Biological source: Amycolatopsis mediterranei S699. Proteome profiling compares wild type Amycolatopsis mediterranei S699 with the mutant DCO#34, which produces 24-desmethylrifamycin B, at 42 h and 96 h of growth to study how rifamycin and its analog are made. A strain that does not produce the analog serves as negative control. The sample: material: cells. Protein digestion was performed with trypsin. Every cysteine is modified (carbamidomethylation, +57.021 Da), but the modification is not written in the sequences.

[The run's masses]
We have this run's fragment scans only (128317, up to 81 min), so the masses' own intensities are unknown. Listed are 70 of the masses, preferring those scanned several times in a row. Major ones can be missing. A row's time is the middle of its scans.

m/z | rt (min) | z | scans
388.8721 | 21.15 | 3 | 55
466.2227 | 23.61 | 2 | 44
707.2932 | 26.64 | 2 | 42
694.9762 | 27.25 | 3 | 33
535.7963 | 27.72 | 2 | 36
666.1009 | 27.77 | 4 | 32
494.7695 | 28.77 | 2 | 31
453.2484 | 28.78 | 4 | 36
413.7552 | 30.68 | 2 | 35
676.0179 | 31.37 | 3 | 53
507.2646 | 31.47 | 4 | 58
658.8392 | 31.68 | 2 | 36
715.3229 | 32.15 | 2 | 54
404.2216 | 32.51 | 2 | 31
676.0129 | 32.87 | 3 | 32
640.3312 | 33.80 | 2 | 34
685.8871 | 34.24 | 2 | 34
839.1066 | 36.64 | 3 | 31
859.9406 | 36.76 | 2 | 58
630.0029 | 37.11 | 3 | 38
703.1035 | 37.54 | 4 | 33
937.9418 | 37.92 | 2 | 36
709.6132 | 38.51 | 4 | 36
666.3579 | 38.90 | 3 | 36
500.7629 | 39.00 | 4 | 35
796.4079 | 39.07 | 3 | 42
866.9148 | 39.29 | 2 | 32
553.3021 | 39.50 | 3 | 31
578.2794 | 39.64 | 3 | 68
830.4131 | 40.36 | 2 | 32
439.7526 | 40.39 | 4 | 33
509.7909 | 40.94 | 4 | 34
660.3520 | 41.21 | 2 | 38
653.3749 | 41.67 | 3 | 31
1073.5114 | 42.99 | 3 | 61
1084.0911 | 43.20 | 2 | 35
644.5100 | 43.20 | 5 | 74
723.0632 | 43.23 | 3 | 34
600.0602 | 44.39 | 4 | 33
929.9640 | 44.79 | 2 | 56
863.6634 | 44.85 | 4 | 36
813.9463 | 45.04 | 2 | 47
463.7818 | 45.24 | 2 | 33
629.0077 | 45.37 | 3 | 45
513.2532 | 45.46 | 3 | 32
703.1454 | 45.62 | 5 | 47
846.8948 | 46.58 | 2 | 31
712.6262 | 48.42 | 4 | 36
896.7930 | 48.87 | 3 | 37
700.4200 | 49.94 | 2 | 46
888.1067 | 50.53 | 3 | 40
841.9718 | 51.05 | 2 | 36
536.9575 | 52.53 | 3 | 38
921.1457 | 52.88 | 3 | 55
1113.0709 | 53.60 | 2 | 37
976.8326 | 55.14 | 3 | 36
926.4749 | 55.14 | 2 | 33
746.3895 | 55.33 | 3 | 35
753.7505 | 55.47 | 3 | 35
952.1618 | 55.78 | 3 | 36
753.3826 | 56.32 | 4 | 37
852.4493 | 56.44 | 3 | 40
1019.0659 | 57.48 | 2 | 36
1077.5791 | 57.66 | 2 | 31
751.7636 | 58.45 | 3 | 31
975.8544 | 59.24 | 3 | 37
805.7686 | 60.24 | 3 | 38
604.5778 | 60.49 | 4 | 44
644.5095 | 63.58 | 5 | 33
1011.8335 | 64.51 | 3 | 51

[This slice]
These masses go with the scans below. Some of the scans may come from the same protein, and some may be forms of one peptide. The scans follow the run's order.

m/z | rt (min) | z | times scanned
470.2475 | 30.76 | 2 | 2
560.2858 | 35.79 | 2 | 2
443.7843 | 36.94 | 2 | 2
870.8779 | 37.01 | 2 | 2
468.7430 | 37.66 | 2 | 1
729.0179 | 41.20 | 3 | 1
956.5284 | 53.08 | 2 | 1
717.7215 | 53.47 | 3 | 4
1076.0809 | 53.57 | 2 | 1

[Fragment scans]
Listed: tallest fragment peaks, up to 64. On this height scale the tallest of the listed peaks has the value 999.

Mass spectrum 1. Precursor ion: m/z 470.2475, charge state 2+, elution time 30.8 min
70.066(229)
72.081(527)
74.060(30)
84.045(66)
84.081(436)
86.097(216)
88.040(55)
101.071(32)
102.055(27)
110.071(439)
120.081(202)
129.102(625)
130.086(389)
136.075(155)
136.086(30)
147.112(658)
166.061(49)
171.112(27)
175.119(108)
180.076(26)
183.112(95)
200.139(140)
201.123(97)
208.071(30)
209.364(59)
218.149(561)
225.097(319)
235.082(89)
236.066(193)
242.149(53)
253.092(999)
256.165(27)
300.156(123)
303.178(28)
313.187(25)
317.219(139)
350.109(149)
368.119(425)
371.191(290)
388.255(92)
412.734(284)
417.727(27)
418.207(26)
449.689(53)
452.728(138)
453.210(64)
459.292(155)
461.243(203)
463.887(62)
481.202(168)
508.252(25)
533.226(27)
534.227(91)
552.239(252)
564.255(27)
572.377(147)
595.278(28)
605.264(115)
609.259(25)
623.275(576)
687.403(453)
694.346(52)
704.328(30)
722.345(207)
Interpreted peaks: y_1 at 147.112, y_2 at 218.149, y_3 at 317.219, y_4 at 388.255, y_5 at 459.292, y_6 at 572.377, y_7 at 687.403, y_8++ at 412.734, b_2 at 253.092, b_3 at 368.119, b_4 at 481.202, b_5 at 552.239, b_6 at 623.275, b_7 at 722.345, y_1-H2O at 129.102, y_1-NH3 at 130.086, y_2-H2O at 200.139, y_2-NH3 at 201.123, b_2-H2O at 235.082, b_3-H2O at 350.109, b_5-H2O at 534.227, b_6-H2O at 605.264, b_7-H2O at 704.328, a_1 at 88.040, a_2 at 225.097, a_4 at 453.210, a_6 at 595.278, a_7 at 694.346, precursor-H2O++ at 461.243, internal AV at 171.112, internal AAV at 242.149, internal IAA at 256.165, internal DIA at 300.156, internal AAVA at 313.187, internal DIAA at 371.191, imm V at 72.081, imm K-NH3 at 84.081, imm L/I at 86.097, imm H at 110.071
Ranking:
- DHDIAAVAK [99%]
From: Phosphopantetheine adenylyltransferase (coaD, A0A9R0NTI5)

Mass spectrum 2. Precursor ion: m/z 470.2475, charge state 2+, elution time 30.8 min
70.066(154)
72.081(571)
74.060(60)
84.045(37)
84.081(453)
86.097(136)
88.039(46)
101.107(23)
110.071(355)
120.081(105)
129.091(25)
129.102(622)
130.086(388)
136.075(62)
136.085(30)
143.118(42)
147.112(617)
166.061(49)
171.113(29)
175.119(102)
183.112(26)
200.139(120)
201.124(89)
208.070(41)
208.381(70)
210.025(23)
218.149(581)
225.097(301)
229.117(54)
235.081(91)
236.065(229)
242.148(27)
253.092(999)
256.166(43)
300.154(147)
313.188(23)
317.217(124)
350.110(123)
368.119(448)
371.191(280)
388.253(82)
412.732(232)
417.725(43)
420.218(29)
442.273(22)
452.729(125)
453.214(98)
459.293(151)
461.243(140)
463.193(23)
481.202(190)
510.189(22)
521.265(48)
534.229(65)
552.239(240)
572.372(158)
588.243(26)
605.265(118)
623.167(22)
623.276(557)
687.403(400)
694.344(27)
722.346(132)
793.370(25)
The same precursor as scan 1 and at about the same time. Recurring here: scan 1's y_1, y_2, y_3, y_4, y_5, y_6, y_7 and y_8++.
Interpreted peaks: y_1 at 147.112, y_2 at 218.149, y_3 at 317.217, y_4 at 388.253, y_5 at 459.293, y_6 at 572.372, y_7 at 687.403, y_8++ at 412.732, b_2 at 253.092, b_3 at 368.119, b_4 at 481.202, b_5 at 552.239, b_6 at 623.276, b_7 at 722.346, y_1-H2O at 129.102, y_1-NH3 at 130.086, y_2-H2O at 200.139, y_2-NH3 at 201.124, b_2-H2O at 235.081, b_3-H2O at 350.110, b_4-H2O at 463.193, b_5-H2O at 534.229, b_6-H2O at 605.265, a_1 at 88.039, a_2 at 225.097, precursor-H2O++ at 461.243, internal AV-CO at 143.118, internal AV at 171.113, internal DI at 229.117, internal AAV at 242.148, internal IAA at 256.166, internal DIA at 300.154, internal AAVA at 313.188, internal DIAA at 371.191, imm V at 72.081, imm K-NH3 at 84.081, imm L/I at 86.097, imm K at 101.107, imm H at 110.071
Ranking:
- DHDIAAVAK [99%]
From: Phosphopantetheine adenylyltransferase (coaD, A0A9R0NTI5)

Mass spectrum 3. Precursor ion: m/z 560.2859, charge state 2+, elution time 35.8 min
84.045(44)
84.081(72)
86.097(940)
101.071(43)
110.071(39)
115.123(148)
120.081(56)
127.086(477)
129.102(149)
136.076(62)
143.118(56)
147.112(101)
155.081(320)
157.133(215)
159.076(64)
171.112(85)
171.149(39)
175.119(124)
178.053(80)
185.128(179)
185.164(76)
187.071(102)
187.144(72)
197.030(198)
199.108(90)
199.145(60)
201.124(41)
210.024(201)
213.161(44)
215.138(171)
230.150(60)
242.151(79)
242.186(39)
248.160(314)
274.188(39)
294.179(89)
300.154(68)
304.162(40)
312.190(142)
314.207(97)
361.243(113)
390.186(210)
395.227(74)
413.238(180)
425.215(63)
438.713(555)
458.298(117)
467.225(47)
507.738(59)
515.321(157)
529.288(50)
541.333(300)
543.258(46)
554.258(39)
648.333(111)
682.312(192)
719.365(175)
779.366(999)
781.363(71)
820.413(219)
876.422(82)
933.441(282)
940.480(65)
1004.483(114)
Interpreted peaks: y_1 at 175.119, y_2 at 274.188, y_6 at 648.333, y_7 at 719.365, y_8 at 820.413, b_2 at 187.071, b_3 at 300.154, a_2 at 159.076, imm E-H2O at 84.045, imm L/I at 86.097
Ranking:
- DALTASTEGVR [99%]
From: ESX-1 secretion-associated protein (RAM_26670, A0A9R0UAK0)
Probable co-eluting peptide: LAGPPGAESYR, charge 2, m/z 559.29; its peaks: b_2 at 185.128, b_3 at 242.151, y_3 at 425.215, y_4 at 554.258, y_6 at 682.312, y_7 at 779.366, y_8 at 876.422, y_9 at 933.441, y_10 at 1004.483

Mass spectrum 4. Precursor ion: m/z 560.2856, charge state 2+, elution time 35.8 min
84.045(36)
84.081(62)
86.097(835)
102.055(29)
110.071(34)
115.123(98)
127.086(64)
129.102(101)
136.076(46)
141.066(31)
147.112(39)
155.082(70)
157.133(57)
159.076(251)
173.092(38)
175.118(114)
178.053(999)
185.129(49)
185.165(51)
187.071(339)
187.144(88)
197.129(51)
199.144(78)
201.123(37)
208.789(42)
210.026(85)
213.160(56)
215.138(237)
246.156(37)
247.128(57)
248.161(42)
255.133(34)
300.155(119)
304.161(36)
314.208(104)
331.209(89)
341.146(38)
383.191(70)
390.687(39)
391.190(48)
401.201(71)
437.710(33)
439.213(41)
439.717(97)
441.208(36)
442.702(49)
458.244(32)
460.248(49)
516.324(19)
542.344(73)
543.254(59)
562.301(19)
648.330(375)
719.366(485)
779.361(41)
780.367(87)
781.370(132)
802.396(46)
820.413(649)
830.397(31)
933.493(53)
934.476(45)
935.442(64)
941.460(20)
The same precursor as scan 3 and at about the same time. Recurring here: scan 3's b_2, b_3, y_1, y_6, y_7 and y_8.
Interpreted peaks: y_1 at 175.118, y_3 at 331.209, y_4 at 460.248, y_6 at 648.330, y_7 at 719.366, y_8 at 820.413, y_9 at 933.493, b_2 at 187.071, b_3 at 300.155, b_4 at 401.201, y_8-H2O at 802.396, y_9-H2O++ at 458.244, b_4-H2O at 383.191, a_2 at 159.076, internal TA-H2O at 155.082, internal AL-CO at 157.133, internal TA at 173.092, internal AL at 185.129, internal LT-CO at 187.144, internal LT-H2O at 197.129, internal LT at 215.138, imm E-H2O at 84.045, imm L/I at 86.097, imm E at 102.055
Ranking:
- DALTASTEGVR [99%]
From: ESX-1 secretion-associated protein (RAM_26670, A0A9R0UAK0)

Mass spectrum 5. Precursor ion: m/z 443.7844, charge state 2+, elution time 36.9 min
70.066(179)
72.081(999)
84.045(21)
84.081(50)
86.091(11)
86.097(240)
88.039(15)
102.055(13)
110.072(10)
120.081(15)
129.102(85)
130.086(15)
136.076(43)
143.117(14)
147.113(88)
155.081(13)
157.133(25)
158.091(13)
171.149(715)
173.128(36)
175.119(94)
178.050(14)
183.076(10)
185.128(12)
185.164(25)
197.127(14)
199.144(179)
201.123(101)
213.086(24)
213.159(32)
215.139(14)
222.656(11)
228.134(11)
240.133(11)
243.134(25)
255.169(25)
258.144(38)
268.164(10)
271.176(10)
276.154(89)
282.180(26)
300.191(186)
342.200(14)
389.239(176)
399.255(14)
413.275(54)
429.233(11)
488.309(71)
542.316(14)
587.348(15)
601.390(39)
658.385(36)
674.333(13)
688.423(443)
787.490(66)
Interpreted peaks: y_1 at 147.113, y_2 at 276.154, y_3 at 389.239, y_4 at 488.309, y_5 at 601.390, y_6 at 688.423, y_7 at 787.490, b_2 at 199.144, b_4 at 399.255, y_1-H2O at 129.102, y_1-NH3 at 130.086, y_2-H2O at 258.144, b_3-H2O at 268.164, a_2 at 171.149, internal SL-CO at 173.128, internal LV-CO at 185.164, internal SL at 201.123, internal LV at 213.159, internal LE-CO at 215.139, internal LE at 243.134, internal VSL-H2O at 282.180, internal VSL at 300.191, internal VLE at 342.200, internal SLVL at 413.275, imm V at 72.081, imm E-H2O at 84.045, imm K-NH3 at 84.081, imm L/I at 86.097, imm E at 102.055
Ranking:
- VVSLVLEK [99%]
From: 4-amino-4-deoxychorismate lyase (RAM_46260, A0A9R0P7L1)

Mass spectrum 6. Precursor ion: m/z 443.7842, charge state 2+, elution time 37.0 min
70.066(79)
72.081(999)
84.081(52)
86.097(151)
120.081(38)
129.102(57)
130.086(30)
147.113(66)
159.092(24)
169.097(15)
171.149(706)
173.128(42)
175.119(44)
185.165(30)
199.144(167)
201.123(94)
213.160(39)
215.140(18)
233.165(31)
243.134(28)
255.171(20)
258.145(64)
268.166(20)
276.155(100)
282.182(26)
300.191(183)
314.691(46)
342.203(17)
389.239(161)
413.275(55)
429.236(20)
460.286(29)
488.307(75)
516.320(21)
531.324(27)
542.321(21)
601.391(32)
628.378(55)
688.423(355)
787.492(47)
The same precursor as scan 5 and at about the same time. Recurring here: scan 5's b_2, y_1, y_2, y_3, y_4, y_5, y_6 and y_7.
Interpreted peaks: y_1 at 147.113, y_2 at 276.155, y_3 at 389.239, y_4 at 488.307, y_5 at 601.391, y_6 at 688.423, y_7 at 787.492, b_2 at 199.144, y_1-H2O at 129.102, y_1-NH3 at 130.086, y_2-H2O at 258.145, b_3-H2O at 268.166, a_2 at 171.149, internal SL-CO at 173.128, internal LV-CO at 185.165, internal SL at 201.123, internal LV at 213.160, internal LE-CO at 215.140, internal LE at 243.134, internal VSL-H2O at 282.182, internal VSL at 300.191, internal VLE at 342.203, internal SLVL at 413.275, imm V at 72.081, imm K-NH3 at 84.081, imm L/I at 86.097
Ranking:
- VVSLVLEK [99%]
From: 4-amino-4-deoxychorismate lyase (RAM_46260, A0A9R0P7L1)

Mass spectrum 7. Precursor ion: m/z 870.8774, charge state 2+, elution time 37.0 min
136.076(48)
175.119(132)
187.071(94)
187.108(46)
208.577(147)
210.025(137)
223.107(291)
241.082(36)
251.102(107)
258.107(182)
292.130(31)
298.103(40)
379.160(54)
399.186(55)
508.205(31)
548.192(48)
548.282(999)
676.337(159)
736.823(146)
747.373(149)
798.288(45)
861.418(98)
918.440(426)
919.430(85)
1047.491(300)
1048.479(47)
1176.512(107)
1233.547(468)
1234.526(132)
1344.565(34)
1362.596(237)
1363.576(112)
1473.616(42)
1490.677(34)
Interpreted peaks: y_1 at 175.119, y_4 at 548.282, y_5 at 676.337, y_6 at 747.373, y_7 at 861.418, y_8 at 918.440, y_9 at 1047.491, y_10 at 1176.512, y_11 at 1233.547, y_12 at 1362.596, y_13 at 1490.677, b_2 at 251.102, b_3 at 379.160, b_4 at 508.205, y_12-H2O at 1344.565, y_13-NH3 at 1473.616, y_13-H2O++ at 736.823, b_5-NH3 at 548.192, a_2 at 223.107, internal EG at 187.071, internal QE at 258.107, internal YQ at 292.130, imm Y at 136.076
Ranking:
- SYQEGEEGNAQPFER [99%]
From: ESX-1 secretion-associated protein (RAM_26670, A0A9R0UAK0)

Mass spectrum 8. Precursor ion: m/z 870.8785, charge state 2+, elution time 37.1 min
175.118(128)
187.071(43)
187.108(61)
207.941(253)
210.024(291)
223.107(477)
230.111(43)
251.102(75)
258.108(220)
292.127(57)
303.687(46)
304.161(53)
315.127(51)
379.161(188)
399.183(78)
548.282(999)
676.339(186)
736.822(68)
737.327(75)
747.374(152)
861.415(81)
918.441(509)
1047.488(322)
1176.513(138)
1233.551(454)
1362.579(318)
The same precursor as scan 7 and at about the same time. Recurring here: that scan's y_5, y_6, y_7, y_8, y_9, y_10, y_11 and y_12.
Interpreted peaks: y_1 at 175.118, y_2 at 304.161, y_4 at 548.282, y_5 at 676.339, y_6 at 747.374, y_7 at 861.415, y_8 at 918.441, y_9 at 1047.488, y_10 at 1176.513, y_11 at 1233.551, y_12 at 1362.579, b_2 at 251.102, b_3 at 379.161, y_13-H2O++ at 736.822, a_2 at 223.107, internal EG at 187.071, internal QE-CO at 230.111, internal QE at 258.108, internal YQ at 292.127, internal QEG at 315.127, y_13-H2O++ iso1 at 737.327
Ranking:
- SYQEGEEGNAQPFER [99%]
From: ESX-1 secretion-associated protein (RAM_26670, A0A9R0UAK0)

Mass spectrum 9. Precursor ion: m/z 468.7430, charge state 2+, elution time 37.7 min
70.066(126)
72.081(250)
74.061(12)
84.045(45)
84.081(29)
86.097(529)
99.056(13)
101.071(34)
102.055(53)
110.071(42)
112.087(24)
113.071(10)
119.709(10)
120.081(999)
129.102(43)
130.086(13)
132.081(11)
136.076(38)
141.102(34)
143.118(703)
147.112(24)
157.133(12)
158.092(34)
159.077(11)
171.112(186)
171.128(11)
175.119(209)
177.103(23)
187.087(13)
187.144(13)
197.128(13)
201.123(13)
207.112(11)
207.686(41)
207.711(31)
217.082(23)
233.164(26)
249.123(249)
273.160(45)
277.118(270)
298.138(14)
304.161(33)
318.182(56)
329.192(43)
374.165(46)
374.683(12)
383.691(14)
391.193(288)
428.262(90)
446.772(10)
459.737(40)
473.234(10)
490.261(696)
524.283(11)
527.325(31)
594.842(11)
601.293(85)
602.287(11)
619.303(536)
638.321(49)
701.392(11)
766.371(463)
Interpreted peaks: y_1 at 175.119, y_2 at 304.161, y_3 at 391.193, y_4 at 490.261, y_5 at 619.303, y_6 at 766.371, y_6++ at 383.691, b_2 at 171.112, b_3 at 318.182, y_1-NH3 at 158.092, y_3-NH3 at 374.165, y_4-NH3 at 473.234, y_5-H2O at 601.293, y_6-H2O++ at 374.683, a_2 at 143.118, precursor-H2O++ at 459.737, internal SE at 217.082, internal FE-CO at 249.123, internal FE at 277.118, imm V at 72.081, imm E-H2O at 84.045, imm L/I at 86.097, imm E at 102.055, imm R-NH3 at 112.087, imm F at 120.081
Ranking:
- GLFEVSER [99%]
From: Phosphopantetheine adenylyltransferase (coaD, A0A9R0NTI5)

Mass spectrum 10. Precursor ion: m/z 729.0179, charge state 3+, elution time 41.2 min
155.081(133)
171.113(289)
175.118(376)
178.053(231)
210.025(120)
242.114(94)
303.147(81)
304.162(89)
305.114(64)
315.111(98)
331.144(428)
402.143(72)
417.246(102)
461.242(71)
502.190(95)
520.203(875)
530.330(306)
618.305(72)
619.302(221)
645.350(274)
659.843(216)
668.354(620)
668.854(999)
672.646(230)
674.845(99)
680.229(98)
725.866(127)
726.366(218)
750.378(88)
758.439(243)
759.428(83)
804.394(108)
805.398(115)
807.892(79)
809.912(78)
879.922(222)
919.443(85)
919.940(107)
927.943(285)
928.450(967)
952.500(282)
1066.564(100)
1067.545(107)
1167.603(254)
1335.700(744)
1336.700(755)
Interpreted peaks: y_1 at 175.118, y_2 at 304.162, y_3 at 417.246, y_4 at 530.330, y_5 at 645.350, y_6 at 758.439, y_9 at 1066.564, y_10 at 1167.603, y_12 at 1335.700, y_12++ at 668.354, y_13++ at 725.866, y_17++ at 927.943, b_2 at 171.113, b_3 at 331.144, y_12-NH3++ at 659.843, y_17-NH3++ at 919.443, a_3 at 303.147, internal PG at 155.081, internal PGS at 242.114, internal CPG at 315.111, internal CPGS at 402.143, internal PGSYD at 520.203, y_12++ iso1 at 668.854, y_13++ iso1 at 726.366, y_17-NH3++ iso1 at 919.940, y_12 iso1 at 1336.700
Ranking:
- AVCPGSYDPATNGHLDIIER [99%]
From: Phosphopantetheine adenylyltransferase (coaD, A0A9R0NTI5)

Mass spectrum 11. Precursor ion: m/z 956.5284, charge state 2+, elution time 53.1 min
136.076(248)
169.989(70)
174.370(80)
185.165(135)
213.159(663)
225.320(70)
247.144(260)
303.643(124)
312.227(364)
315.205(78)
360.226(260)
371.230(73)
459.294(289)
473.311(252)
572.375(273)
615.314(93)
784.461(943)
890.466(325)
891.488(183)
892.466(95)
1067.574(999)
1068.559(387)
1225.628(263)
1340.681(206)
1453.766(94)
Interpreted peaks: y_7 at 784.461, y_10 at 1067.574, b_2 at 213.159, b_3 at 312.227, b_4 at 459.294, b_5 at 572.375, b_12 at 1225.628, b_13 at 1340.681, b_14 at 1453.766, y_3-NH3 at 371.230, a_2 at 185.165, internal VF at 247.144, internal LVF at 360.226, internal LVFL at 473.311
Ranking:
- VLVFLDGTPADPDLAQIK [99%]
From: 4-amino-4-deoxychorismate lyase (RAM_46260, A0A9R0P7L1)

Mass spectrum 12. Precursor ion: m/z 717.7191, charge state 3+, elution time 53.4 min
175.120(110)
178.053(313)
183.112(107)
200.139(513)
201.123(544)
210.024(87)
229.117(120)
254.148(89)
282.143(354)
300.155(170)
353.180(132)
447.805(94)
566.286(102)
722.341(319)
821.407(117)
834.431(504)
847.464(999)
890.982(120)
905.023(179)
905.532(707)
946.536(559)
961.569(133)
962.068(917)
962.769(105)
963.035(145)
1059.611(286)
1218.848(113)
Interpreted peaks: y_1 at 175.120, y_4 at 566.286, y_7 at 847.464, y_8 at 946.536, y_9 at 1059.611, y_15++ at 834.431, y_16++ at 890.982, b_2 at 229.117, b_3 at 300.155, b_3-H2O at 282.143, b_4-H2O at 353.180, a_2 at 201.123
Ranking:
- EVAALGGDIEHLVPAIVYER [90%]
From: Phosphopantetheine adenylyltransferase (coaD, A0A9R0NTI5)

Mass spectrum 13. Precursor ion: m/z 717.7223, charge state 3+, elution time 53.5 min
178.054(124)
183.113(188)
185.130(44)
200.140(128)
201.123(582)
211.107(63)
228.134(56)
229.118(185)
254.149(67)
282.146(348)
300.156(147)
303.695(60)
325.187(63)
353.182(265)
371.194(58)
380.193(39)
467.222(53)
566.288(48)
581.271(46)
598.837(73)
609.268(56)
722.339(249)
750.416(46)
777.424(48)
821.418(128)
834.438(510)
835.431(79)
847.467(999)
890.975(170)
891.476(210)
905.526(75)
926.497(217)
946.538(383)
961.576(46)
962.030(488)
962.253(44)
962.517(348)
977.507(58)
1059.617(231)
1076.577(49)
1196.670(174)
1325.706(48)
Same precursor as scan 12 and at about the same time. The peaks in common include that scan's b_2, b_3, y_4, y_7, y_8, y_9, y_15++ and y_16++.
Interpreted peaks: y_3 at 467.222, y_4 at 566.288, y_6 at 750.416, y_7 at 847.467, y_8 at 946.538, y_9 at 1059.617, y_10 at 1196.670, y_10++ at 598.837, y_11 at 1325.706, y_13++ at 777.424, y_15++ at 834.438, y_16++ at 890.975, y_17++ at 926.497, y_18++ at 962.030, b_2 at 229.118, b_3 at 300.156, b_4 at 371.194, b_2-H2O at 211.107, b_3-H2O at 282.146, b_4-H2O at 353.182, a_2 at 201.123, internal AL at 185.130, internal LGG at 228.134, internal IEH at 380.193, y_16++ iso1 at 891.476
Ranking:
- EVAALGGDIEHLVPAIVYER [99%]
From: Phosphopantetheine adenylyltransferase (coaD, A0A9R0NTI5)

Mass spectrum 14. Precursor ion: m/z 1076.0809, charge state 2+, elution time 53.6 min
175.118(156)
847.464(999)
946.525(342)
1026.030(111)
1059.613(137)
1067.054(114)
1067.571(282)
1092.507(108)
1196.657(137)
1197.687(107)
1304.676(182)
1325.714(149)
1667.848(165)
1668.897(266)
Same neutral mass as scan 13, at another charge and at about the same time. Shared peaks include scan 13's y_7, y_8, y_9, y_10 and y_11.
Interpreted peaks: y_1 at 175.118, y_7 at 847.464, y_8 at 946.525, y_9 at 1059.613, y_10 at 1196.657, y_11 at 1325.714, y_15 at 1667.848, b_11 at 1092.507, b_13 at 1304.676, precursor-H2O++ at 1067.054, precursor-NH3++ at 1067.571
Ranking:
- EVAALGGDIEHLVPAIVYER [90%]
From: Phosphopantetheine adenylyltransferase (coaD, A0A9R0NTI5)

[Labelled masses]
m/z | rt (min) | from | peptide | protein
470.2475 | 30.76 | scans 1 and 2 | DHDIAAVAK | coaD
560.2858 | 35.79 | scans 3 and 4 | DALTASTEGVR | ESX-1 secretion-associated protein (A0A9R0UAK0)
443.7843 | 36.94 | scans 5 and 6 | VVSLVLEK | 4-amino-4-deoxychorismate lyase (A0A9R0P7L1)
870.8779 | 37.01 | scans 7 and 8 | SYQEGEEGNAQPFER | ESX-1 secretion-associated protein (A0A9R0UAK0)
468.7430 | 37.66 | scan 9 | GLFEVSER | coaD
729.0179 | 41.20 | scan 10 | AVCPGSYDPATNGHLDIIER | coaD
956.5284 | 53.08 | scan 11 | VLVFLDGTPADPDLAQIK | 4-amino-4-deoxychorismate lyase (A0A9R0P7L1)
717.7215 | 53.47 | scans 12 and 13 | EVAALGGDIEHLVPAIVYER | coaD
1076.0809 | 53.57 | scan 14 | EVAALGGDIEHLVPAIVYER | coaD

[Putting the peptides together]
- Scans 1, 2, 9, 10, 12, 13 and 14: 4 peptides of Phosphopantetheine adenylyltransferase (coaD, A0A9R0NTI5). These scans cover residues 4-23, 43-50, 79-87 and 132-151 of its 161 residues.
- Scans 3, 4, 7 and 8: 2 peptides of ESX-1 secretion-associated protein (RAM_26670, A0A9R0UAK0). These scans cover residues 63-73 and 85-99 of its 114 residues.
- Scans 5, 6 and 11: 2 peptides of 4-amino-4-deoxychorismate lyase (RAM_46260, A0A9R0P7L1). These scans cover residues 3-20 and 73-80 of its 282 residues.